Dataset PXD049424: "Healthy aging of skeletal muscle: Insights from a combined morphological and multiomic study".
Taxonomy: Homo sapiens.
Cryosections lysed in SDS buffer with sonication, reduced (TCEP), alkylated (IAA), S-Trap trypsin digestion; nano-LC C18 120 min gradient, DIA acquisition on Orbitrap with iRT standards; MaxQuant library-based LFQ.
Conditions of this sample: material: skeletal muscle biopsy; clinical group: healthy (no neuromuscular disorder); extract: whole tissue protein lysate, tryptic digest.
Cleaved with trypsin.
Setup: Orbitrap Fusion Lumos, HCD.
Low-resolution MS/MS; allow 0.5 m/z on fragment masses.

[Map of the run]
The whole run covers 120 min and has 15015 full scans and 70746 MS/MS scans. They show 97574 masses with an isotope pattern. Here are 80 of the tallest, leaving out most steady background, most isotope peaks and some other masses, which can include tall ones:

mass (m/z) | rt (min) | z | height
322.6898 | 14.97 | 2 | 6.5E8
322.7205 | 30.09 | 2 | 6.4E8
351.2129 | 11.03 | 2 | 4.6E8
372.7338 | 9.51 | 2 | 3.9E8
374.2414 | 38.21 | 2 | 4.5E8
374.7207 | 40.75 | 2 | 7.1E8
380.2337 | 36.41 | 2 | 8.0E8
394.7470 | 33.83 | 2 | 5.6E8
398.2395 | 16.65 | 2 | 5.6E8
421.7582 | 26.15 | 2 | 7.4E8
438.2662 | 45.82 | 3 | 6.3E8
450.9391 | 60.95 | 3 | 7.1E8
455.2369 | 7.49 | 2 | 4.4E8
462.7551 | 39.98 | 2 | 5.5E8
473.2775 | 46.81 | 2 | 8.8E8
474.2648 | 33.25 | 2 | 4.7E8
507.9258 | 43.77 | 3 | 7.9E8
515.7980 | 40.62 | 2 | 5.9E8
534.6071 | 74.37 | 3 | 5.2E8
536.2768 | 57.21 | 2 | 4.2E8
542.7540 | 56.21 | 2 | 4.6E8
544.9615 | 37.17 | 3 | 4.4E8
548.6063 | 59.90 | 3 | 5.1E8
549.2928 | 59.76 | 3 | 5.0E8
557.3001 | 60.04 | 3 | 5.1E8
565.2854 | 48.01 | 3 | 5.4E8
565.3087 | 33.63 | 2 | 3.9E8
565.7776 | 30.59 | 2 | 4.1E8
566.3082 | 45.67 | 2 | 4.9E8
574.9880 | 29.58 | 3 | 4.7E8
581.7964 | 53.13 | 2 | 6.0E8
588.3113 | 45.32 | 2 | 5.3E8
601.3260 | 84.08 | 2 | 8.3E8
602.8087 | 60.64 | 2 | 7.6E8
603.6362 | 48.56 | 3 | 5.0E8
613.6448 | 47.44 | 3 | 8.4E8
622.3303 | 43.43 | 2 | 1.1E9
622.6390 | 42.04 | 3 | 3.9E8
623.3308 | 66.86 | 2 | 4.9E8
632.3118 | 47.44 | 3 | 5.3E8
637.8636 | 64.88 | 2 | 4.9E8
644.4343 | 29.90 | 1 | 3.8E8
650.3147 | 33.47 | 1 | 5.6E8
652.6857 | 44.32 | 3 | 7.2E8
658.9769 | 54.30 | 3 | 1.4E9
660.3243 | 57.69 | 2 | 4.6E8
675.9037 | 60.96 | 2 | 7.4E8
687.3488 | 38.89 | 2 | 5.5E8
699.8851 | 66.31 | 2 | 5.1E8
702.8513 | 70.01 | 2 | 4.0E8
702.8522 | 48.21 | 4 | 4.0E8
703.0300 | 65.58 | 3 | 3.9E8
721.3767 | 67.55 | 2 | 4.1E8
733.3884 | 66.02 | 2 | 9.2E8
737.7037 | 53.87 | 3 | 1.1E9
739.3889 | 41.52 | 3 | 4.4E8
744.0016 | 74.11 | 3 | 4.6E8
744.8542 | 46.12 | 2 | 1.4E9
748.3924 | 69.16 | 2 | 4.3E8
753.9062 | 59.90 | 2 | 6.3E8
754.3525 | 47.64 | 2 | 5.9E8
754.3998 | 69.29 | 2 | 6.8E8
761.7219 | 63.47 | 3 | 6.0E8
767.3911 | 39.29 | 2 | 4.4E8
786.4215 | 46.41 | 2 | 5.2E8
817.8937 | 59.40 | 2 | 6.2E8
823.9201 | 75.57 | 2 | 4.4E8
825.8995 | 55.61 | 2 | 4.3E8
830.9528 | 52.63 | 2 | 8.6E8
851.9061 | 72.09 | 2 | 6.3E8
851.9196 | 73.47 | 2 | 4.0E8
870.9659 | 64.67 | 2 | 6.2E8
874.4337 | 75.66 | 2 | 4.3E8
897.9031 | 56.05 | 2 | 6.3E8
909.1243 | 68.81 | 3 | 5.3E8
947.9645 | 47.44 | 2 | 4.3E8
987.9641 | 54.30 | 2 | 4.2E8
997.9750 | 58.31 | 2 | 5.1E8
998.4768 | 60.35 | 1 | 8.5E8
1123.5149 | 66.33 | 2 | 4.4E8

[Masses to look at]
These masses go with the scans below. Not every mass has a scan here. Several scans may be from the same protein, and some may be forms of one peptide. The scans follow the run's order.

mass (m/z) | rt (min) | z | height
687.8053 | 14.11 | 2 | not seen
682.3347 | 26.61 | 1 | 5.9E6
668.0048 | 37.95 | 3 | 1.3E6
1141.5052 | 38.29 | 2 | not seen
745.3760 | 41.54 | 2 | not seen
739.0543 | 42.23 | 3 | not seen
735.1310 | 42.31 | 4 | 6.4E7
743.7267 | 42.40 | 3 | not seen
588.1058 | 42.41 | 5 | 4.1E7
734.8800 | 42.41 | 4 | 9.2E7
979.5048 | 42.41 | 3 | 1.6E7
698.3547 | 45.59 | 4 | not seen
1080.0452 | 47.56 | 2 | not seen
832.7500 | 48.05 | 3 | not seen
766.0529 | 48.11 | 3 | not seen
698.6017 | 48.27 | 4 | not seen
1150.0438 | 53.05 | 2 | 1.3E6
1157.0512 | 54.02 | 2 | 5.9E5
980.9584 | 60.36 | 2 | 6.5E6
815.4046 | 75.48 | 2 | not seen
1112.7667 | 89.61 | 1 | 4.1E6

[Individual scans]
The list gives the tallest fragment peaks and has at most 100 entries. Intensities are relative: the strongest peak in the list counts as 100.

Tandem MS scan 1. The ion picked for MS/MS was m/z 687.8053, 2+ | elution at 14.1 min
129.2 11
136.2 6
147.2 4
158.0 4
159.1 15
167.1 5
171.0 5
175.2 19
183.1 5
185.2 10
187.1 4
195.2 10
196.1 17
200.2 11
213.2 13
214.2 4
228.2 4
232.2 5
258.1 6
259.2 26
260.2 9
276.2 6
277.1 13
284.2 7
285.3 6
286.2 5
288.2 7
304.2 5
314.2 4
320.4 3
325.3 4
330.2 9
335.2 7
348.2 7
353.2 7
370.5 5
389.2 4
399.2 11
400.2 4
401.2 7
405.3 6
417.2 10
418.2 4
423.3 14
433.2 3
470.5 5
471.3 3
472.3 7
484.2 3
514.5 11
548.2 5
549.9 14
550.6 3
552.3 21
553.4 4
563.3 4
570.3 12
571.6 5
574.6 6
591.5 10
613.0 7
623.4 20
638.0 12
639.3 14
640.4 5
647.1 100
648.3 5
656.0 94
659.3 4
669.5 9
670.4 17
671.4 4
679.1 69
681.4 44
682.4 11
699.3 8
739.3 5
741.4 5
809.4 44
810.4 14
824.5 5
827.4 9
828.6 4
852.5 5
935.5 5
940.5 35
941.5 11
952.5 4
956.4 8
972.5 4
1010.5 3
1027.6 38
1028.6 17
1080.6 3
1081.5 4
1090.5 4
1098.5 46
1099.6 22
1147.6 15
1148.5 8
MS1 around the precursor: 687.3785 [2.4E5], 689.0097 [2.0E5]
Suggested sequence: EM(ox)ASMKEEFTR
Assignment confidence: 99%
From: Myosin-7 (MYH7, P12883)
Peak identities: 175.2 -> y1 | 276.2 -> y2 | 423.3 -> y3 | 552.3 -> y4 | 681.4 -> y5 | 809.4 -> y6 | 940.5 -> y7 | 1027.6 -> y8 | 514.5 -> y8^2 | 1098.5 -> y9 | 549.9 -> y9^2 | 623.4 -> y10^2 | 277.1 -> b2 | 348.2 -> b3 | 952.5 -> b8 | 1010.5 -> y8-NH3 | 1080.6 -> y9-H2O | 330.2 -> b3-H2O | 417.2 -> b4-H2O | 548.2 -> b5-H2O | 935.5 -> b8-NH3 | 259.2 -> b2-H2O or y2-NH3 | 679.1 -> precursor-H2O^2 | 553.4 -> y4+i | 682.4 -> y5+i | 810.4 -> y6+i | 941.5 -> y7+i | 1028.6 -> y8+i

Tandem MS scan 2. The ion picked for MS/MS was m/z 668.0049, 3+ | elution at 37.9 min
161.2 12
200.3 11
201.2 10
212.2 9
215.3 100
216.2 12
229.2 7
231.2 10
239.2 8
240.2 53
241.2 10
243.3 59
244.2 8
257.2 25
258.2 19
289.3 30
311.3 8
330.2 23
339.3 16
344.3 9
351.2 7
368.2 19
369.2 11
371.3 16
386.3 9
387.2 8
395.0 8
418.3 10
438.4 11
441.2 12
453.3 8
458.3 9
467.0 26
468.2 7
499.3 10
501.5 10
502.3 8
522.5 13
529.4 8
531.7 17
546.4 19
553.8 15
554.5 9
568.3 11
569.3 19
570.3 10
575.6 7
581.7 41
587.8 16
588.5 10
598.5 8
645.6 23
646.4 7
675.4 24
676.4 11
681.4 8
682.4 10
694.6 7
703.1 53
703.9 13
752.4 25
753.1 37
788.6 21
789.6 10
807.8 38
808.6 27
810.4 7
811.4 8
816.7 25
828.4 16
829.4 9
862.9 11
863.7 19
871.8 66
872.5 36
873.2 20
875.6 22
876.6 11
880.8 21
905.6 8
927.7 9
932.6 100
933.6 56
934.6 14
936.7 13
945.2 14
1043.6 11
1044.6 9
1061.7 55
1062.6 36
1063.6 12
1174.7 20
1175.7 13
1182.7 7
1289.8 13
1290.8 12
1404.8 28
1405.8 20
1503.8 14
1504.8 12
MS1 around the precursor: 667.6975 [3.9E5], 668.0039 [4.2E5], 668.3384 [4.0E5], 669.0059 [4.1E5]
Suggested sequence: LEQQVDDLEGSLEQEK(me)K
Assignment confidence: 45%
Close rivals: LEQQVDDLEGSLEQEKK(me) (confidence 35%); LEQQVDDLEGSLEQE(me)KK (confidence 10%)
From: Myosin-7 (MYH7, P12883) (or a close relative)
Peak identities (first sequence): 289.3 -> y2 | 418.3 -> y3 | 546.4 -> y4 | 675.4 -> y5 | 788.6 -> y6 | 395.0 -> y6^2 | 875.6 -> y7 | 438.4 -> y7^2 | 932.6 -> y8 | 467.0 -> y8^2 | 1061.7 -> y9 | 531.7 -> y9^2 | 1174.7 -> y10 | 1289.8 -> y11 | 645.6 -> y11^2 | 1404.8 -> y12 | 703.1 -> y12^2 | 1503.8 -> y13 | 752.4 -> y13^2 | 816.7 -> y14^2 | 880.8 -> y15^2 | 945.2 -> y16^2 | 243.3 -> b2 | 371.3 -> b3 | 499.3 -> b4 | 598.5 -> b5 | 828.4 -> b7 | 529.4 -> y4-NH3 | 1043.6 -> y9-H2O | 810.4 -> b7-H2O | 811.4 -> b7-NH3 | 215.3 -> a2 | 587.8 -> y10^2 or y15^3 | 676.4 -> y5+i | 789.6 -> y6+i | 829.4 -> b7+i | 876.6 -> y7+i | 933.6 -> y8+i | 1062.6 -> y9+i | 1175.7 -> y10+i | 1290.8 -> y11+i | 1405.8 -> y12+i | 1504.8 -> y13+i

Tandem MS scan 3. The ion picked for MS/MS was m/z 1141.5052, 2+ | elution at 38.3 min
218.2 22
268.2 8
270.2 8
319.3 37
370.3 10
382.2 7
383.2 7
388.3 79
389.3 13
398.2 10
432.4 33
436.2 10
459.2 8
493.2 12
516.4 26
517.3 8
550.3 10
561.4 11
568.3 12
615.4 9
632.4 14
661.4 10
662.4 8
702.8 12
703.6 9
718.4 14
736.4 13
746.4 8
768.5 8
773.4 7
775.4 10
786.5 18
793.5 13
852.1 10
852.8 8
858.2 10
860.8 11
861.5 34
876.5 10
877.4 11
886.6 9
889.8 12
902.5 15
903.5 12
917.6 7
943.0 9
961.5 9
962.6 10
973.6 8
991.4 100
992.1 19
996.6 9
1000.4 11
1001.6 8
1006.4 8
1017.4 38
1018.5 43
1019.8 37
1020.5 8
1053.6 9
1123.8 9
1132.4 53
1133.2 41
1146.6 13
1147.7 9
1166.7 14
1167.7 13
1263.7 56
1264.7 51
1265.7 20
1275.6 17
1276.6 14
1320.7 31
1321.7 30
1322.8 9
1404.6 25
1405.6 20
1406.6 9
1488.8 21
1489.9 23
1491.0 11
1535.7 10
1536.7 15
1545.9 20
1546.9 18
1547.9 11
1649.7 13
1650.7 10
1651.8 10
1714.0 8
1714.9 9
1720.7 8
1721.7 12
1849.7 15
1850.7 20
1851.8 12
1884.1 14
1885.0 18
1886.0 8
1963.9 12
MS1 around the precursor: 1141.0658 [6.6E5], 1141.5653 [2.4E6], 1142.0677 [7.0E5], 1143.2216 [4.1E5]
Suggested sequence: EMNERLEDEEEMNAELTAK as its M+1 isotope
Assignment confidence: 99%
From: Myosin-7 (MYH7, P12883) (or a close relative)
Peak identities: 218.2 -> y2 | 319.3 -> y3 | 432.4 -> y4 | 561.4 -> y5 | 632.4 -> y6 | 746.4 -> y7 | 877.4 -> y8 | 568.3 -> y10^2 | 773.4 -> b6 | 902.5 -> b7 | 1017.4 -> b8 | 1146.6 -> b9 | 1275.6 -> b10 | 1404.6 -> b11 | 1535.7 -> b12 | 768.5 -> b12^2 | 1649.7 -> b13 | 1720.7 -> b14 | 1849.7 -> b15 | 615.4 -> y6-NH3 | 1000.4 -> b8-NH3 | 1132.4 -> precursor-H2O^2 | 1147.7 -> b9+i | 1276.6 -> b10+i | 1405.6 -> b11+i | 1650.7 -> b13+i | 1850.7 -> b15+i

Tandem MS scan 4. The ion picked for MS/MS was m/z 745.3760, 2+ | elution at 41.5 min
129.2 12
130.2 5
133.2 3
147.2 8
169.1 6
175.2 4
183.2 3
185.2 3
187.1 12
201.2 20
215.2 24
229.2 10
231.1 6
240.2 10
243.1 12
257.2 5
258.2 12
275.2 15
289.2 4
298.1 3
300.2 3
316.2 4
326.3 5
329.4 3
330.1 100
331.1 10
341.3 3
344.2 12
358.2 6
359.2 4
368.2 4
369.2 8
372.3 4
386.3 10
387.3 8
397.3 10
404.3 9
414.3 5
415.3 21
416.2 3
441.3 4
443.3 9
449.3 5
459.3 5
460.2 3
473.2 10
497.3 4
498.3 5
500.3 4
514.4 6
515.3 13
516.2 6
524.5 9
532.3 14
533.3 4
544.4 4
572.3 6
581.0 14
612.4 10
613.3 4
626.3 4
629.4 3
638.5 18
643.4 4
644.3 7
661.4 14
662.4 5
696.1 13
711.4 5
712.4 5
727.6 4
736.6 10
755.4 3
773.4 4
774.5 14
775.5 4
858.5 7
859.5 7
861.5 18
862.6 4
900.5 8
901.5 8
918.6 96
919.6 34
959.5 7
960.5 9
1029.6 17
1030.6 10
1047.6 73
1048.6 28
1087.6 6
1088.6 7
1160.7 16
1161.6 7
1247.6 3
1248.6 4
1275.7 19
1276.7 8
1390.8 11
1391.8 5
Suggested sequence: VDDLEGSLEQEKK
Assignment confidence: 99%
From: Myosin-7 (MYH7, P12883) (or a close relative)
Peak identities: 147.2 -> y1 | 275.2 -> y2 | 404.3 -> y3 | 532.3 -> y4 | 661.4 -> y5 | 774.5 -> y6 | 861.5 -> y7 | 918.6 -> y8 | 1047.6 -> y9 | 524.5 -> y9^2 | 1160.7 -> y10 | 581.0 -> y10^2 | 1275.7 -> y11 | 638.5 -> y11^2 | 1390.8 -> y12 | 696.1 -> y12^2 | 215.2 -> b2 | 330.1 -> b3 | 443.3 -> b4 | 572.3 -> b5 | 629.4 -> b6 | 129.2 -> y1-H2O | 257.2 -> y2-H2O | 386.3 -> y3-H2O | 514.4 -> y4-H2O | 643.4 -> y5-H2O | 644.3 -> y5-NH3 | 900.5 -> y8-H2O | 901.5 -> y8-NH3 | 1029.6 -> y9-H2O | 187.1 -> a2 | 415.3 -> a4 | 544.4 -> a5 | 515.3 -> y4-NH3 or y9-H2O^2 | 736.6 -> precursor-H2O^2 | 533.3 -> y4+i | 662.4 -> y5+i | 775.5 -> y6+i | 862.6 -> y7+i | 919.6 -> y8+i | 1048.6 -> y9+i | 1161.6 -> y10+i | 1276.7 -> y11+i | 1391.8 -> y12+i

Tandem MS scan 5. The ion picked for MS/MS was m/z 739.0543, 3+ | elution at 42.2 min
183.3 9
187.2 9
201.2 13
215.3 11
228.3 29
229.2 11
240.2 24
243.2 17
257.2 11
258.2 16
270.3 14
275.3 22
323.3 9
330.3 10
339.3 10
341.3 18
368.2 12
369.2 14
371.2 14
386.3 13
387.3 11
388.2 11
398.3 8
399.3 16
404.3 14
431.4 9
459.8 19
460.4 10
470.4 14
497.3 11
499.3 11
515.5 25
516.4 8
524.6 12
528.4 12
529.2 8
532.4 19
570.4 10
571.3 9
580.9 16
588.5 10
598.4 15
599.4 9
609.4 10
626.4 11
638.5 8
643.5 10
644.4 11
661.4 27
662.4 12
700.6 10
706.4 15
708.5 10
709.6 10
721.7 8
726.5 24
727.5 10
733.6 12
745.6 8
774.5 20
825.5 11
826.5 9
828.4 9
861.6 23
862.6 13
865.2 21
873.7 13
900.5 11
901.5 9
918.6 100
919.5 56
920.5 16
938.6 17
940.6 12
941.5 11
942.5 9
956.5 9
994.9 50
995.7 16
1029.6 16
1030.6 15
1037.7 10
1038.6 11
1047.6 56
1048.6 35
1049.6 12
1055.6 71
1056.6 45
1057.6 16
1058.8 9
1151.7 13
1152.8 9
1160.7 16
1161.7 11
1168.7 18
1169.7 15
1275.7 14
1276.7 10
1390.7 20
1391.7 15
Compared with scan 4, this peptide measures about 725.40 Da heavier. The peaks in common include scan 4's y8, y9, y9^2, y10, y10^2, y11, y11^2 and y12. Shifted by that mass: scan 4's b2 to 940.6 (b8 here), b3 to 1055.6 (b9 here), b4 to 1168.7 (b10 here).
Suggested sequence: VKLEQQVDDLEGSLEQEKK
Assignment confidence: 99%
From: Myosin-7 (MYH7, P12883) (or a close relative)
Peak identities: 275.3 -> y2 | 404.3 -> y3 | 532.4 -> y4 | 661.4 -> y5 | 774.5 -> y6 | 861.6 -> y7 | 431.4 -> y7^2 | 918.6 -> y8 | 1047.6 -> y9 | 524.6 -> y9^2 | 1160.7 -> y10 | 580.9 -> y10^2 | 1275.7 -> y11 | 638.5 -> y11^2 | 1390.7 -> y12 | 745.6 -> y13^2 | 873.7 -> y15^2 | 994.9 -> y17^2 | 228.3 -> b2 | 341.3 -> b3 | 470.4 -> b4 | 598.4 -> b5 | 726.5 -> b6 | 825.5 -> b7 | 940.6 -> b8 | 1055.6 -> b9 | 528.4 -> b9^2 | 1168.7 -> b10 | 721.7 -> b13^2 | 386.3 -> y3-H2O | 644.4 -> y5-NH3 | 708.5 -> b6-H2O | 570.4 -> a5 | 662.4 -> y5+i | 727.5 -> b6+i | 862.6 -> y7+i | 919.5 -> y8+i | 1048.6 -> y9+i | 1056.6 -> b9+i | 1161.7 -> y10+i | 1169.7 -> b10+i | 1276.7 -> y11+i | 1391.7 -> y12+i

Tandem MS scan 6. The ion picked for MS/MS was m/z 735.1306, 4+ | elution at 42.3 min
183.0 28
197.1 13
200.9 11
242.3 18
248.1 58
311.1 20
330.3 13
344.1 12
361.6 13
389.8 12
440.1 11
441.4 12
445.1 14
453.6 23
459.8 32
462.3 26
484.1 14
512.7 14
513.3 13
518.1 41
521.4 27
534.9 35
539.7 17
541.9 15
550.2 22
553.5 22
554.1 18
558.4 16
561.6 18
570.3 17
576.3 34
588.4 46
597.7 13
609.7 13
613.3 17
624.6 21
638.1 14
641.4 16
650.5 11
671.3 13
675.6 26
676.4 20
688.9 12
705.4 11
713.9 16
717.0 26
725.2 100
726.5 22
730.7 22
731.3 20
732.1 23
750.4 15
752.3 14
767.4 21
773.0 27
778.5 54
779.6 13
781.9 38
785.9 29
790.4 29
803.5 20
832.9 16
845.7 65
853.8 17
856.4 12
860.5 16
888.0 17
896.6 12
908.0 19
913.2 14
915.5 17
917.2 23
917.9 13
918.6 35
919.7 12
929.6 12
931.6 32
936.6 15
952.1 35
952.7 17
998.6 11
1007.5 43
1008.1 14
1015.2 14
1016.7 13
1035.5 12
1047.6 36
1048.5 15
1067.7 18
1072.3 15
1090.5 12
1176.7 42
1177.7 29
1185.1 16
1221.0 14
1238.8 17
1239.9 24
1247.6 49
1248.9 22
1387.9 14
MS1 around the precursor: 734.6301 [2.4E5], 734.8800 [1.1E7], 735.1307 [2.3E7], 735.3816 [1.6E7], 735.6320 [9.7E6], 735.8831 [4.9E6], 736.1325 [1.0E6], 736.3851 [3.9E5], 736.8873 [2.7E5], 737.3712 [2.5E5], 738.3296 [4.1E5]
Suggested sequence: KALQEAHQQALDDLQAEEDKVNTLTK as its M+1 isotope
Assignment confidence: 40%
Close rivals: KALQEAHQQALDDLQ(deam)AEEDKVNTLTK (confidence 25%); KALQEAHQQ(deam)ALDDLQAEEDKVNTLTK (confidence 15%)
From: Myosin-7 (MYH7, P12883)
Peak identities (first sequence): 248.1 -> y2 | 462.3 -> y4 | 576.3 -> y5 | 675.6 -> y6 | 803.5 -> y7 | 918.6 -> y8 | 459.8 -> y8^2 | 1047.6 -> y9 | 1176.7 -> y10 | 1247.6 -> y11 | 952.1 -> y17^2 | 441.4 -> b4 | 570.3 -> b5 | 641.4 -> b6 | 778.5 -> b7 | 389.8 -> b7^2 | 518.1 -> b9^2 | 725.2 -> b13^2 | 845.7 -> b15^2 | 1067.7 -> b19^2 | 553.5 -> b10^2 or b5-NH3 | 730.7 -> precursor-H2O^4 | 779.6 -> b7+i | 919.7 -> y8+i | 1048.5 -> y9+i | 1177.7 -> y10+i

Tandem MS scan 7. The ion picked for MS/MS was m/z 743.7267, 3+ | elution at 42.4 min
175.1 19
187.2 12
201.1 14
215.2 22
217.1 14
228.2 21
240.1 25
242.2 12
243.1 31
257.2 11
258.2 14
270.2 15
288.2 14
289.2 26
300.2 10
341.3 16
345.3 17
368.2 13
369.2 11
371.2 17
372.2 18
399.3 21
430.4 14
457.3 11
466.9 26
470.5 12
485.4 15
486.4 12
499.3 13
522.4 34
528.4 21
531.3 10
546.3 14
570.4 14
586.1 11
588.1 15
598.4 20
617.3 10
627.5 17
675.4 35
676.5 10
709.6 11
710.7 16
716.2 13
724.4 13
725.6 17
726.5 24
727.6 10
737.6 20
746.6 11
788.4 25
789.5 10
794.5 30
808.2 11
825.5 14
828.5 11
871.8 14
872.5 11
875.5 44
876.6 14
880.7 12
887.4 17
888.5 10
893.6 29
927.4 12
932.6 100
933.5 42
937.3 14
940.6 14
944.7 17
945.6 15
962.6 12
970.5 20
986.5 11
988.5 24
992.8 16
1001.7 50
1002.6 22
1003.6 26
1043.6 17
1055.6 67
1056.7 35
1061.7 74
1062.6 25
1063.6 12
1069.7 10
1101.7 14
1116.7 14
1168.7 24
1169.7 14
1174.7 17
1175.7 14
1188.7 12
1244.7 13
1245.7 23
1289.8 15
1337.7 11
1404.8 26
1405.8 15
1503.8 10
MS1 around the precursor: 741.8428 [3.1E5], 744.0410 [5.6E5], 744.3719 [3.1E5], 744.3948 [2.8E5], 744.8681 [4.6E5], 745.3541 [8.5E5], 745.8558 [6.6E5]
Against scan 5, the neutral mass is about 14.02 Da heavier. Shared peaks include scan 5's b3, b4, b5, b6, b7, b8, b9 and b10. Shifted by that mass: scan 5's y2 to 289.2, y4 to 546.3, y5 to 675.4, y6 to 788.4, y7 to 875.5.
Suggested sequence: VKLEQQVDDLEGSLEQEK(me)K
Assignment confidence: 60%
Close rivals: VKLEQQVDDLEGSLEQE(me)KK (confidence 20%); VKLEQQVDDLEGSLEQEKK(me) (confidence 5%)
From: Myosin-7 (MYH7, P12883) (or a close relative)
Peak identities (first sequence): 289.2 -> y2 | 546.3 -> y4 | 675.4 -> y5 | 788.4 -> y6 | 875.5 -> y7 | 932.6 -> y8 | 466.9 -> y8^2 | 1061.7 -> y9 | 531.3 -> y9^2 | 1174.7 -> y10 | 588.1 -> y10^2 | 1289.8 -> y11 | 1404.8 -> y12 | 1503.8 -> y13 | 880.7 -> y15^2 | 1001.7 -> y17^2 | 228.2 -> b2 | 341.3 -> b3 | 470.5 -> b4 | 598.4 -> b5 | 726.5 -> b6 | 825.5 -> b7 | 940.6 -> b8 | 1055.6 -> b9 | 1168.7 -> b10 | 522.4 -> y9-H2O^2 | 570.4 -> a5 | 528.4 -> b9^2 or y4-H2O | 676.5 -> y5+i | 727.6 -> b6+i | 789.5 -> y6+i | 876.6 -> y7+i | 933.5 -> y8+i | 1056.7 -> b9+i | 1062.6 -> y9+i | 1169.7 -> b10+i | 1175.7 -> y10+i | 1405.8 -> y12+i

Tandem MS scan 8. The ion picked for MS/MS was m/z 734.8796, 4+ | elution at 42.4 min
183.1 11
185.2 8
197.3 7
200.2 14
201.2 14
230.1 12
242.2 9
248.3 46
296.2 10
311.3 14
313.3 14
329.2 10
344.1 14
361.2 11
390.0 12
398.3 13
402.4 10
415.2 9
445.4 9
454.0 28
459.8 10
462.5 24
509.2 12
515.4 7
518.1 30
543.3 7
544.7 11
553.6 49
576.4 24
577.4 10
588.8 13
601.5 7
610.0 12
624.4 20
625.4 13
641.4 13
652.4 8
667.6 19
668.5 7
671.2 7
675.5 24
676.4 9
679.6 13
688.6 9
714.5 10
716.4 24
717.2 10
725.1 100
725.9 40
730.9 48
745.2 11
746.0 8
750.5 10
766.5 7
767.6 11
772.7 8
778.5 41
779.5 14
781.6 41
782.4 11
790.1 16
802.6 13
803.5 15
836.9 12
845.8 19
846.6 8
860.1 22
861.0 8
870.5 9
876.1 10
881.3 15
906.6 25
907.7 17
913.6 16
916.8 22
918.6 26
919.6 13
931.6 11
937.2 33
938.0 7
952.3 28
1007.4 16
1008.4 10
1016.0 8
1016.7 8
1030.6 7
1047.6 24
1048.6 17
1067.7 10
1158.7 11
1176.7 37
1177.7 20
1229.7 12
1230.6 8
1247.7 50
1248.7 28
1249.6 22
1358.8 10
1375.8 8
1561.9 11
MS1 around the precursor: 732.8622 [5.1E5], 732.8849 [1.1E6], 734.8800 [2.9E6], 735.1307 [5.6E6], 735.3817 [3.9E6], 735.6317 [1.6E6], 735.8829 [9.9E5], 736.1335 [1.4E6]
Suggested sequence: KALQEAHQQALDDLQAEEDKVNTLTK
Assignment confidence: 99%
From: Myosin-7 (MYH7, P12883)
Peak identities: 248.3 -> y2 | 361.2 -> y3 | 462.5 -> y4 | 576.4 -> y5 | 675.5 -> y6 | 803.5 -> y7 | 402.4 -> y7^2 | 918.6 -> y8 | 1047.6 -> y9 | 1176.7 -> y10 | 1247.7 -> y11 | 1375.8 -> y12 | 688.6 -> y12^2 | 745.2 -> y13^2 | 802.6 -> y14^2 | 860.1 -> y15^2 | 916.8 -> y16^2 | 952.3 -> y17^2 | 1016.0 -> y18^2 | 790.1 -> y21^3 | 200.2 -> b2 | 313.3 -> b3 | 641.4 -> b6 | 778.5 -> b7 | 390.0 -> b7^2 | 906.6 -> b8 | 454.0 -> b8^2 | 518.1 -> b9^2 | 553.6 -> b10^2 | 610.0 -> b11^2 | 667.6 -> b12^2 | 725.1 -> b13^2 | 1561.9 -> b14 | 781.6 -> b14^2 | 845.8 -> b15^2 | 881.3 -> b16^2 | 1067.7 -> b19^2 | 1030.6 -> y9-NH3 | 1158.7 -> y10-H2O | 1358.8 -> y12-NH3 | 183.1 -> b2-NH3 | 296.2 -> b3-NH3 | 750.5 -> a7 | 624.4 -> b6-NH3 or y11^2 | 730.9 -> precursor-H2O^4 | 577.4 -> y5+i | 676.4 -> y6+i | 779.5 -> b7+i | 907.7 -> b8+i | 919.6 -> y8+i | 1048.6 -> y9+i | 1177.7 -> y10+i

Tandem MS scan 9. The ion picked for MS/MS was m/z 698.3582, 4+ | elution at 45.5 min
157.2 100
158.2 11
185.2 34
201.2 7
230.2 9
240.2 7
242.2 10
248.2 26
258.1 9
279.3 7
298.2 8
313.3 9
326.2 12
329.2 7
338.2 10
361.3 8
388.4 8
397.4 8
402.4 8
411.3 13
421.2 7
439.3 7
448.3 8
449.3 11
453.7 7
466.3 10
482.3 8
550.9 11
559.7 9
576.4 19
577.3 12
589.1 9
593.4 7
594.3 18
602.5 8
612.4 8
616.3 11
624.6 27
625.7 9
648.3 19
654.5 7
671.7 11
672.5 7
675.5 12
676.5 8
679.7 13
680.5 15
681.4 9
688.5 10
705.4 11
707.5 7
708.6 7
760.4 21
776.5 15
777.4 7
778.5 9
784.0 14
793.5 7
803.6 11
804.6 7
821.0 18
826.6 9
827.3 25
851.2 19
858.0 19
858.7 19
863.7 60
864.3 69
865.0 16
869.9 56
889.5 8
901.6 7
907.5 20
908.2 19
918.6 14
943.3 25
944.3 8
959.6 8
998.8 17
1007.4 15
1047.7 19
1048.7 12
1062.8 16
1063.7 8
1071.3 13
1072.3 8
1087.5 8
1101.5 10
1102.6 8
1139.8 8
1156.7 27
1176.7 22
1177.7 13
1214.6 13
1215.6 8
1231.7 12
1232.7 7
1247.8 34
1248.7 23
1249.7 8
Relative to scan 8, this peptide measures about 146.09 Da lighter. Shared peaks include scan 8's y6, y7, y7^2, y8, y9, y10, y11 and y12^2. Shifted by that mass, divided by the ion's charge: scan 8's y18^2 to 943.3 (y17^2 here).
Suggested sequence: ALQEAHQQALDD(-h2o)LQAEEDKVNTLTK
Assignment confidence: 55%
Close rivals: ALQEAHQQALD(-h2o)DLQAEEDKVNTLTK (confidence 30%)
From: Myosin-7 (MYH7, P12883)
Peak identities (first sequence): 248.2 -> y2 | 361.3 -> y3 | 576.4 -> y5 | 675.5 -> y6 | 803.6 -> y7 | 402.4 -> y7^2 | 918.6 -> y8 | 1047.7 -> y9 | 1176.7 -> y10 | 589.1 -> y10^2 | 1247.8 -> y11 | 624.6 -> y11^2 | 688.5 -> y12^2 | 793.5 -> y14^2 | 851.2 -> y15^2 | 943.3 -> y17^2 | 1007.4 -> y18^2 | 1071.3 -> y19^2 | 1139.8 -> y20^2 | 185.2 -> b2 | 313.3 -> b3 | 778.5 -> b7 | 230.2 -> y2-H2O | 901.6 -> y8-NH3 | 889.5 -> b8-NH3 | 959.6 -> b9-H2O | 157.2 -> a2 | 760.4 -> y20^3 or b7-H2O | 863.7 -> b16-H2O^2 or y23-H2O^3 | 907.5 -> y16^2 or y24^3 | 804.6 -> y7+i | 1048.7 -> y9+i | 1177.7 -> y10+i | 1248.7 -> y11+i

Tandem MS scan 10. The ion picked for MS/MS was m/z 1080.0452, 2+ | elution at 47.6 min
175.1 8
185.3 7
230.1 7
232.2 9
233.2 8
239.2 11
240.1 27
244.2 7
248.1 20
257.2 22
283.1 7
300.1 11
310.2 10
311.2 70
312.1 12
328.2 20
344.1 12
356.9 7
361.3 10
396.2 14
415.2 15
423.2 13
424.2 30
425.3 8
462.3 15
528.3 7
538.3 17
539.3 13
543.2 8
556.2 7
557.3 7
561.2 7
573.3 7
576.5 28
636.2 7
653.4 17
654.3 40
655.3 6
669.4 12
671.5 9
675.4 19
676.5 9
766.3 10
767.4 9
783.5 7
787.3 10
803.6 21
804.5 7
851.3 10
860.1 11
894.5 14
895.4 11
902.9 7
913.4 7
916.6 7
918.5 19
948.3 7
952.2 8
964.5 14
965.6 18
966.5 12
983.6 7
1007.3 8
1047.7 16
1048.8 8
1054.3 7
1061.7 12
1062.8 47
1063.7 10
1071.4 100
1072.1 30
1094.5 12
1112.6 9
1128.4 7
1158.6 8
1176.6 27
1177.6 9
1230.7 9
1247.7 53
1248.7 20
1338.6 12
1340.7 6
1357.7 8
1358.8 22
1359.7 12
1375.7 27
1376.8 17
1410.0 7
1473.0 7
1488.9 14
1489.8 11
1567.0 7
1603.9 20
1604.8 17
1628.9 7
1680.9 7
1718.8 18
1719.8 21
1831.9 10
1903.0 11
Against scan 8, this peptide measures about 777.41 Da lighter. Recurring here: that scan's y8, y9, y10, y11, y12, y15^2, y16^2 and y17^2.
Suggested sequence: QQALDDLQAEEDKVNTLTK
Assignment confidence: 99%
From: Myosin-7 (MYH7, P12883)
Peak identities: 248.1 -> y2 | 361.3 -> y3 | 462.3 -> y4 | 576.5 -> y5 | 675.4 -> y6 | 803.6 -> y7 | 918.5 -> y8 | 1047.7 -> y9 | 1176.6 -> y10 | 1247.7 -> y11 | 1375.7 -> y12 | 1488.9 -> y13 | 1603.9 -> y14 | 1718.8 -> y15 | 860.1 -> y15^2 | 1831.9 -> y16 | 916.6 -> y16^2 | 1903.0 -> y17 | 952.2 -> y17^2 | 257.2 -> b2 | 328.2 -> b3 | 556.2 -> b5 | 983.6 -> b9 | 1112.6 -> b10 | 230.1 -> y2-H2O | 344.1 -> y3-NH3 | 1158.6 -> y10-H2O | 1357.7 -> y12-H2O | 239.2 -> b2-H2O | 240.1 -> b2-NH3 | 310.2 -> b3-H2O | 311.2 -> b3-NH3 | 423.2 -> b4-H2O | 424.2 -> b4-NH3 | 538.3 -> b5-H2O | 653.4 -> b6-H2O | 654.3 -> b6-NH3 | 766.3 -> b7-H2O | 894.5 -> b8-H2O | 965.6 -> b9-H2O | 1094.5 -> b10-H2O | 1338.6 -> b12-H2O | 1680.9 -> b15-NH3 | 300.1 -> a3 | 528.3 -> a5 | 1007.3 -> y18-H2O^2 or b18^2 | 1071.4 -> precursor-H2O^2 | 425.3 -> b4-NH3+i | 655.3 -> b6-NH3+i | 676.5 -> y6+i | 804.5 -> y7+i | 1048.8 -> y9+i | 1177.6 -> y10+i | 1248.7 -> y11+i | 1376.8 -> y12+i | 1489.8 -> y13+i | 1604.8 -> y14+i | 1719.8 -> y15+i

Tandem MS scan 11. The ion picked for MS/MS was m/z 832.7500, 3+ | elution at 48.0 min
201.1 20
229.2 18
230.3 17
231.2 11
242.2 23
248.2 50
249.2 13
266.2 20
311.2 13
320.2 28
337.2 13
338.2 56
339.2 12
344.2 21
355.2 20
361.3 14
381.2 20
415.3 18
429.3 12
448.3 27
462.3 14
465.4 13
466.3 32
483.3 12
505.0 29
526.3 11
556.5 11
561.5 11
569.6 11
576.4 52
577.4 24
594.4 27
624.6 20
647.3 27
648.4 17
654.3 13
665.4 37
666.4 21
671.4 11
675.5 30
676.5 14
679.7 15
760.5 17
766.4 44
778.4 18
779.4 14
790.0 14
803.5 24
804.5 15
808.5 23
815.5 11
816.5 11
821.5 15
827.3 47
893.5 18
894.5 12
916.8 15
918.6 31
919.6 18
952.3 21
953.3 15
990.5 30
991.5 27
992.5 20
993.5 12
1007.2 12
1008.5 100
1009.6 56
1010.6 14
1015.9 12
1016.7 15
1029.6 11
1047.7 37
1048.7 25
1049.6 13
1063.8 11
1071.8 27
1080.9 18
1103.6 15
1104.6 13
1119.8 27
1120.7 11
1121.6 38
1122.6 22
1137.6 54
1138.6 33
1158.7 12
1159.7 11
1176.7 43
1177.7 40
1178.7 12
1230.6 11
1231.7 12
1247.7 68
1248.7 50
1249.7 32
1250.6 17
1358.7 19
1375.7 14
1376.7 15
Against scan 10, this peptide measures about 337.15 Da heavier. The peaks in common include scan 10's y6, y7, y8, y9, y10, y11, y12 and y16^2. Shifted by that mass: scan 10's b2 to 594.4 (b5 here), b3 to 665.4 (b6 here), b5 to 893.5 (b8 here).
Suggested sequence: EAHQQALDDLQAEEDKVNTLTK
Assignment confidence: 99%
From: Myosin-7 (MYH7, P12883)
Peak identities: 248.2 -> y2 | 361.3 -> y3 | 462.3 -> y4 | 576.4 -> y5 | 675.5 -> y6 | 803.5 -> y7 | 918.6 -> y8 | 1047.7 -> y9 | 1176.7 -> y10 | 1247.7 -> y11 | 624.6 -> y11^2 | 1375.7 -> y12 | 916.8 -> y16^2 | 766.4 -> y20^3 | 201.1 -> b2 | 338.2 -> b3 | 466.3 -> b4 | 594.4 -> b5 | 665.4 -> b6 | 778.4 -> b7 | 893.5 -> b8 | 1008.5 -> b9 | 505.0 -> b9^2 | 1121.6 -> b10 | 561.5 -> b10^2 | 344.2 -> y3-NH3 | 1029.6 -> y9-H2O | 1158.7 -> y10-H2O | 320.2 -> b3-H2O | 448.3 -> b4-H2O | 647.3 -> b6-H2O | 990.5 -> b9-H2O | 1103.6 -> b10-H2O | 1231.7 -> b11-H2O | 790.0 -> b14^2 or y21^3 | 577.4 -> y5+i | 666.4 -> b6+i | 676.5 -> y6+i | 804.5 -> y7+i | 894.5 -> b8+i | 919.6 -> y8+i | 1009.6 -> b9+i | 1048.7 -> y9+i | 1122.6 -> b10+i | 1177.7 -> y10+i | 1248.7 -> y11+i | 1376.7 -> y12+i

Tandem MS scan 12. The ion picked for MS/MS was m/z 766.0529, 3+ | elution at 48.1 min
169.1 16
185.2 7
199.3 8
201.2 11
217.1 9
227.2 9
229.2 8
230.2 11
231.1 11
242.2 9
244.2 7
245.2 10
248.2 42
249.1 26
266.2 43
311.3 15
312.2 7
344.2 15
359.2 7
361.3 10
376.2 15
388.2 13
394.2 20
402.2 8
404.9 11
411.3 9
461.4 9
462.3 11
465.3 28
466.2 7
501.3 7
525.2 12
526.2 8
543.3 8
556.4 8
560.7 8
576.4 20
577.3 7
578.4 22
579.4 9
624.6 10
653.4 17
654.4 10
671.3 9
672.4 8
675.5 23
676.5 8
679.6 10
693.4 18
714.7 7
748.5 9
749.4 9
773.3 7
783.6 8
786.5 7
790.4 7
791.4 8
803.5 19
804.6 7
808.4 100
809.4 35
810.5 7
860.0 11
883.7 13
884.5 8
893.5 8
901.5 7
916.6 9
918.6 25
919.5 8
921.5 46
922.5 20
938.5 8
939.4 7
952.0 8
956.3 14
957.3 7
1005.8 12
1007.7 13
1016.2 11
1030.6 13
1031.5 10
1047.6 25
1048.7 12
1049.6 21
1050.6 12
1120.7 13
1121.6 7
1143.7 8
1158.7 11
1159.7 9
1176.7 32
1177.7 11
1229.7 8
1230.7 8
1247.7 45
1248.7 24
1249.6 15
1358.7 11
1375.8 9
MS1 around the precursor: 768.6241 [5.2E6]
Against scan 10, the neutral mass is about 137.06 Da heavier. Recurring here: that scan's y8, y9, y10, y11, y12, y15^2, y16^2 and y17^2. Moved by the same mass: scan 10's b2 to 394.2 (b3 here), b3 to 465.3 (b4 here), b5 to 693.4 (b6 here), b9 to 1120.7 (b10 here).
Suggested sequence: HQQALDDLQAEEDKVNTLTK
Assignment confidence: 99%
From: Myosin-7 (MYH7, P12883)
Peak identities: 248.2 -> y2 | 361.3 -> y3 | 462.3 -> y4 | 576.4 -> y5 | 675.5 -> y6 | 803.5 -> y7 | 918.6 -> y8 | 1047.6 -> y9 | 1176.7 -> y10 | 1247.7 -> y11 | 624.6 -> y11^2 | 1375.8 -> y12 | 860.0 -> y15^2 | 916.6 -> y16^2 | 952.0 -> y17^2 | 266.2 -> b2 | 394.2 -> b3 | 465.3 -> b4 | 578.4 -> b5 | 693.4 -> b6 | 808.4 -> b7 | 404.9 -> b7^2 | 921.5 -> b8 | 461.4 -> b8^2 | 1049.6 -> b9 | 1120.7 -> b10 | 560.7 -> b10^2 | 230.2 -> y2-H2O | 344.2 -> y3-NH3 | 786.5 -> y7-NH3 | 901.5 -> y8-NH3 | 1030.6 -> y9-NH3 | 1158.7 -> y10-H2O | 1358.7 -> y12-NH3 | 790.4 -> b7-H2O | 791.4 -> b7-NH3 | 893.5 -> a8 | 1016.2 -> y18^2 or b18-H2O^2 | 466.2 -> b4+i | 577.3 -> y5+i | 579.4 -> b5+i | 676.5 -> y6+i | 804.6 -> y7+i | 809.4 -> b7+i | 919.5 -> y8+i | 922.5 -> b8+i | 1048.7 -> y9+i | 1050.6 -> b9+i | 1121.6 -> b10+i | 1159.7 -> y10-H2O+i | 1177.7 -> y10+i | 1248.7 -> y11+i

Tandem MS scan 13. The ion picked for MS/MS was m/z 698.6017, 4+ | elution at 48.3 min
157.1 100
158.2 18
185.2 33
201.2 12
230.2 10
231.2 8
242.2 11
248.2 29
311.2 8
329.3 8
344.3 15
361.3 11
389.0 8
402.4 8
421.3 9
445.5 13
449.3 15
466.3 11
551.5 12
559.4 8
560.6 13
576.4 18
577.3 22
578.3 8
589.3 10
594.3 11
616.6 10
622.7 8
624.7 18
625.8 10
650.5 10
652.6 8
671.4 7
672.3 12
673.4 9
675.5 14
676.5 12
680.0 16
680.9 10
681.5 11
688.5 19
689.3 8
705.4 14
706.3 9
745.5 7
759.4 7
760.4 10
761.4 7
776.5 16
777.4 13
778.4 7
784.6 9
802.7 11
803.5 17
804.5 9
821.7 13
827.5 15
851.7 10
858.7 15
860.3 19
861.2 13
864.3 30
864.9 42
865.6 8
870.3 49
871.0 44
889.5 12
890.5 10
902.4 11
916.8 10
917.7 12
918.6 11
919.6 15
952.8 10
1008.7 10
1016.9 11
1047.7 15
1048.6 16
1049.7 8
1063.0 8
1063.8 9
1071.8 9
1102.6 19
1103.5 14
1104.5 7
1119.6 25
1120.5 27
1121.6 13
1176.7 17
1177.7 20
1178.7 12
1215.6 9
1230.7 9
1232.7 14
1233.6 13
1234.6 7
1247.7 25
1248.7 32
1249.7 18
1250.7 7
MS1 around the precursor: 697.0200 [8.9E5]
Suggested sequence: ALQEAHQQ(-nh3)ALDDLQAEEDKVNTLTK
Assignment confidence: 50%
Close rivals: ALQEAHQ(-nh3)QALDDLQAEEDKVNTLTK (confidence 20%)
From: Myosin-7 (MYH7, P12883), if the peptide is right
Peak identities (first sequence): 248.2 -> y2 | 361.3 -> y3 | 576.4 -> y5 | 675.5 -> y6 | 803.5 -> y7 | 918.6 -> y8 | 1047.7 -> y9 | 1176.7 -> y10 | 1247.7 -> y11 | 688.5 -> y12^2 | 802.7 -> y14^2 | 916.8 -> y16^2 | 1071.8 -> y19^2 | 185.2 -> b2 | 650.5 -> b6 | 889.5 -> b8 | 652.6 -> b12^2 | 230.2 -> y2-H2O | 344.3 -> y3-NH3 | 559.4 -> y5-NH3 | 1230.7 -> y11-NH3 | 157.1 -> a2 | 760.4 -> b7-H2O or y20^3 | 804.5 -> y7+i

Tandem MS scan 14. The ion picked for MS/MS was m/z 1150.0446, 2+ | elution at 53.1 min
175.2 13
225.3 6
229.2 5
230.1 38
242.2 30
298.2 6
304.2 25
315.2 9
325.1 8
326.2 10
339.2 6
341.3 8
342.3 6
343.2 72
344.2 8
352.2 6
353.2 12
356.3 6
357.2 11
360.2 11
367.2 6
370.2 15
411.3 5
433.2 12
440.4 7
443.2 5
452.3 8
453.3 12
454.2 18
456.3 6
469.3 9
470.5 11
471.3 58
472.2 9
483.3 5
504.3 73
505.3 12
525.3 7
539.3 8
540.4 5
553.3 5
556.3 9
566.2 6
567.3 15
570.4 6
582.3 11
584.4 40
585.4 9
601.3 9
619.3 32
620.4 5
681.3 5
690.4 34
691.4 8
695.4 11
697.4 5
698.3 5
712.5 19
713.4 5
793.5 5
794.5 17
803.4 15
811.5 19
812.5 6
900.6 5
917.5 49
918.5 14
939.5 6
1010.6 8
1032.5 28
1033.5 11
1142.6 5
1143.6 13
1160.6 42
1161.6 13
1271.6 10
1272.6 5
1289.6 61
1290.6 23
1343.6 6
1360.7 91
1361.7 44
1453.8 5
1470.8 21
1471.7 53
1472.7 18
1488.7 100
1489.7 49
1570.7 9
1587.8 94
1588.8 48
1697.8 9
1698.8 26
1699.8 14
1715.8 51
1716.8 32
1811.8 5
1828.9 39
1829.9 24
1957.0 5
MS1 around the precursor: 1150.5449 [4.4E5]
Suggested sequence: NDLQLQVQAEQDNLADAEER
Assignment confidence: 99%
From: Myosin-7 (MYH7, P12883)
Peak identities: 175.2 -> y1 | 304.2 -> y2 | 433.2 -> y3 | 504.3 -> y4 | 619.3 -> y5 | 690.4 -> y6 | 803.4 -> y7 | 917.5 -> y8 | 1032.5 -> y9 | 1160.6 -> y10 | 1289.6 -> y11 | 1360.7 -> y12 | 1488.7 -> y13 | 1587.8 -> y14 | 1715.8 -> y15 | 1828.9 -> y16 | 1957.0 -> y17 | 230.1 -> b2 | 343.2 -> b3 | 471.3 -> b4 | 584.4 -> b5 | 712.5 -> b6 | 811.5 -> b7 | 939.5 -> b8 | 1010.6 -> b9 | 601.3 -> y5-H2O | 900.6 -> y8-NH3 | 1142.6 -> y10-H2O | 1143.6 -> y10-NH3 | 1271.6 -> y11-H2O | 1343.6 -> y12-NH3 | 1470.8 -> y13-H2O | 1471.7 -> y13-NH3 | 1570.7 -> y14-NH3 | 1697.8 -> y15-H2O | 1698.8 -> y15-NH3 | 1811.8 -> y16-NH3 | 325.1 -> b3-H2O | 326.2 -> b3-NH3 | 453.3 -> b4-H2O | 454.2 -> b4-NH3 | 566.2 -> b5-H2O | 567.3 -> b5-NH3 | 695.4 -> b6-NH3 | 793.5 -> b7-H2O | 794.5 -> b7-NH3 | 315.2 -> a3 | 443.2 -> a4 | 556.3 -> a5 | 472.2 -> b4+i | 505.3 -> y4+i | 585.4 -> b5+i | 620.4 -> y5+i | 691.4 -> y6+i | 713.4 -> b6+i | 812.5 -> b7+i | 918.5 -> y8+i | 1033.5 -> y9+i | 1161.6 -> y10+i | 1290.6 -> y11+i | 1361.7 -> y12+i | 1472.7 -> y13-NH3+i | 1489.7 -> y13+i | 1588.8 -> y14+i | 1699.8 -> y15-NH3+i | 1716.8 -> y15+i | 1829.9 -> y16+i

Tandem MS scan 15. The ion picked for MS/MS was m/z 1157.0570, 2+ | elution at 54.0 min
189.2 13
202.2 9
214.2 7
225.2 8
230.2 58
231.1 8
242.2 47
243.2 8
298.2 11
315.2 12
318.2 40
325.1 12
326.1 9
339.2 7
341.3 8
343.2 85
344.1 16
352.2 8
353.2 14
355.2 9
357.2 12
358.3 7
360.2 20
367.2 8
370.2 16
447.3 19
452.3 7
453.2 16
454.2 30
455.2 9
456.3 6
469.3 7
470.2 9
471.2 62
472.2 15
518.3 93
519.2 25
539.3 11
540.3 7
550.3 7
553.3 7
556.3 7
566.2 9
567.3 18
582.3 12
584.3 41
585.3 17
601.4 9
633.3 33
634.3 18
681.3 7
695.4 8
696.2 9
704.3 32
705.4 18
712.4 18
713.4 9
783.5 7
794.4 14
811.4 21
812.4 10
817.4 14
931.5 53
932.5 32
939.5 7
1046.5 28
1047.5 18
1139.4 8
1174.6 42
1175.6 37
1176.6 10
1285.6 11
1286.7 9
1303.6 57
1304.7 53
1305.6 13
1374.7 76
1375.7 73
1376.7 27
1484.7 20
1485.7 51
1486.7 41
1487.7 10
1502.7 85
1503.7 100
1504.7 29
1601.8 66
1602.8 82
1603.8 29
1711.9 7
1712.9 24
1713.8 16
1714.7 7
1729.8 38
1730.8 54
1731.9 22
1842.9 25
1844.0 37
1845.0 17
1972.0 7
Relative to scan 14, the neutral mass is about 14.02 Da heavier. The peaks in common include that scan's b2, b3, b4, b5, b6, b7 and b8. Shifted by that mass: that scan's y1 to 189.2, y2 to 318.2, y3 to 447.3, y4 to 518.3, y5 to 633.3.
Suggested sequence: NDLQLQVQAEQDNLADAEER(me)
Assignment confidence: 80%
Close rivals: NDLQLQVQAEQDNLADAEE(me)R (confidence 5%)
From: Myosin-7 (MYH7, P12883)
Peak identities (first sequence): 189.2 -> y1 | 318.2 -> y2 | 447.3 -> y3 | 518.3 -> y4 | 633.3 -> y5 | 704.3 -> y6 | 817.4 -> y7 | 931.5 -> y8 | 1046.5 -> y9 | 1174.6 -> y10 | 1303.6 -> y11 | 1374.7 -> y12 | 1502.7 -> y13 | 1601.8 -> y14 | 1729.8 -> y15 | 1842.9 -> y16 | 230.2 -> b2 | 343.2 -> b3 | 471.2 -> b4 | 584.3 -> b5 | 712.4 -> b6 | 811.4 -> b7 | 939.5 -> b8 | 1285.6 -> y11-H2O | 1484.7 -> y13-H2O | 1485.7 -> y13-NH3 | 1711.9 -> y15-H2O | 1712.9 -> y15-NH3 | 325.1 -> b3-H2O | 453.2 -> b4-H2O | 454.2 -> b4-NH3 | 566.2 -> b5-H2O | 567.3 -> b5-NH3 | 695.4 -> b6-NH3 | 794.4 -> b7-NH3 | 202.2 -> a2 | 315.2 -> a3 | 556.3 -> a5 | 783.5 -> a7 | 455.2 -> b4-NH3+i | 472.2 -> b4+i | 519.2 -> y4+i | 585.3 -> b5+i | 634.3 -> y5+i | 705.4 -> y6+i | 713.4 -> b6+i | 812.4 -> b7+i | 932.5 -> y8+i | 1047.5 -> y9+i | 1175.6 -> y10+i | 1286.7 -> y11-H2O+i | 1304.7 -> y11+i | 1375.7 -> y12+i | 1486.7 -> y13-NH3+i | 1503.7 -> y13+i | 1713.8 -> y15-NH3+i

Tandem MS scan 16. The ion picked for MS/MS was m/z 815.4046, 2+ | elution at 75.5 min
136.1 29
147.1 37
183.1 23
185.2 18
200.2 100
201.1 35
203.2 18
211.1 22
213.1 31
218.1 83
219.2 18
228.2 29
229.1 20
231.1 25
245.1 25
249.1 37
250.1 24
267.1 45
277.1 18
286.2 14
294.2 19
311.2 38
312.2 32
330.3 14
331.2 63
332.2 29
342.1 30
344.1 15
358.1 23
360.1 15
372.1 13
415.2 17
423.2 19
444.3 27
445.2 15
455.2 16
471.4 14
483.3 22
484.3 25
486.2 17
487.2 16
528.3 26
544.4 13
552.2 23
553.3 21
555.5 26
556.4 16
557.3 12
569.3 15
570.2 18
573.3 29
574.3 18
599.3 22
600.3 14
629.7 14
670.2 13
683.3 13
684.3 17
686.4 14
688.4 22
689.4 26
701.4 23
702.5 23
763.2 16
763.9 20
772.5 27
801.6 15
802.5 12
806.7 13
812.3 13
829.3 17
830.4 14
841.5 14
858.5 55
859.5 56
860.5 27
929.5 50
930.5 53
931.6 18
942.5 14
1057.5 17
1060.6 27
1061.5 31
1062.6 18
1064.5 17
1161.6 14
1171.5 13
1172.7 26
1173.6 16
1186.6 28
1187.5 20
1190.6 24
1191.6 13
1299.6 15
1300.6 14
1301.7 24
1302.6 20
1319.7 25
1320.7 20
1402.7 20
Suggested sequence: N(-nh3)LTEEMAGLDEIIAK
Assignment confidence: 40%
From: Myosin-7 (MYH7, P12883) (or a close relative), if the peptide is right
Peak identities: 147.1 -> y1 | 218.1 -> y2 | 331.2 -> y3 | 444.3 -> y4 | 573.3 -> y5 | 688.4 -> y6 | 801.6 -> y7 | 858.5 -> y8 | 929.5 -> y9 | 1060.6 -> y10 | 211.1 -> b2 | 570.2 -> b5 | 829.3 -> b8 | 942.5 -> b9 | 1057.5 -> b10 | 1186.6 -> b11 | 1299.6 -> b12 | 200.2 -> y2-H2O | 841.5 -> y8-NH3 | 1402.7 -> y13-NH3 | 294.2 -> b3-H2O | 423.2 -> b4-H2O | 552.2 -> b5-H2O | 683.3 -> b6-H2O | 684.3 -> b6-NH3 | 812.3 -> b8-NH3 | 183.1 -> a2 | 806.7 -> precursor-H2O^2 | 1187.5 -> b11+i

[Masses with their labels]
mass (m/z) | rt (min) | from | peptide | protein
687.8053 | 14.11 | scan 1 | EM(ox)ASMKEEFTR | MYH7
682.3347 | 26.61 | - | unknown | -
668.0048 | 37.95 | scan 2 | LEQQVDDLEGSLEQEK(me)K (site uncertain) | MYH7 (or a close relative)
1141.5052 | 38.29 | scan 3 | EMNERLEDEEEMNAELTAK as its M+1 isotope | MYH7 (or a close relative)
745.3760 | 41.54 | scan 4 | VDDLEGSLEQEKK | MYH7 (or a close relative)
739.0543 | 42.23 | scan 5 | VKLEQQVDDLEGSLEQEKK | MYH7 (or a close relative)
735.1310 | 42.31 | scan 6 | KALQEAHQQALDDLQAEEDKVNTLTK as its M+1 isotope (modification uncertain) | MYH7
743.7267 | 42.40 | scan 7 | VKLEQQVDDLEGSLEQEK(me)K (site uncertain) | MYH7 (or a close relative)
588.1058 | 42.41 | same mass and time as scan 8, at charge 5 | KALQEAHQQALDDLQAEEDKVNTLTK | MYH7
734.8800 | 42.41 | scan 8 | KALQEAHQQALDDLQAEEDKVNTLTK | MYH7
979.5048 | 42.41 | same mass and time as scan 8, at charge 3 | KALQEAHQQALDDLQAEEDKVNTLTK | MYH7
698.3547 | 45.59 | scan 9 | ALQEAHQQALDD(-h2o)LQAEEDKVNTLTK (site uncertain) | MYH7
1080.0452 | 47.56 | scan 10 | QQALDDLQAEEDKVNTLTK | MYH7
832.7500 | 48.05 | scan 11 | EAHQQALDDLQAEEDKVNTLTK | MYH7
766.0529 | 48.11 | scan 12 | HQQALDDLQAEEDKVNTLTK | MYH7
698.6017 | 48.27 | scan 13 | ALQEAHQQ(-nh3)ALDDLQAEEDKVNTLTK (only a guess) | MYH7, if the peptide is right
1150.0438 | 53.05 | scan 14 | NDLQLQVQAEQDNLADAEER | MYH7
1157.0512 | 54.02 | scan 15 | NDLQLQVQAEQDNLADAEER(me) (site uncertain) | MYH7
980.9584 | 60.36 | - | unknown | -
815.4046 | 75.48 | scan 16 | N(-nh3)LTEEMAGLDEIIAK (only a guess) | MYH7 (or a close relative), if the peptide is right
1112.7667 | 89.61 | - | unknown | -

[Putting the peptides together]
- Scans 1, 2, 3, 4, 5, 6, 7, 8, 9, 10, 11, 12, 14 and 15: 11 peptides of Myosin-7 (MYH7, P12883). These scans cover residues 848-858, 885-904, 921-939, 997-1022 and 1025-1043 of its 1935 residues. 4 of the peptides could also come from a close relative. Scans 13 and 16 may belong here too.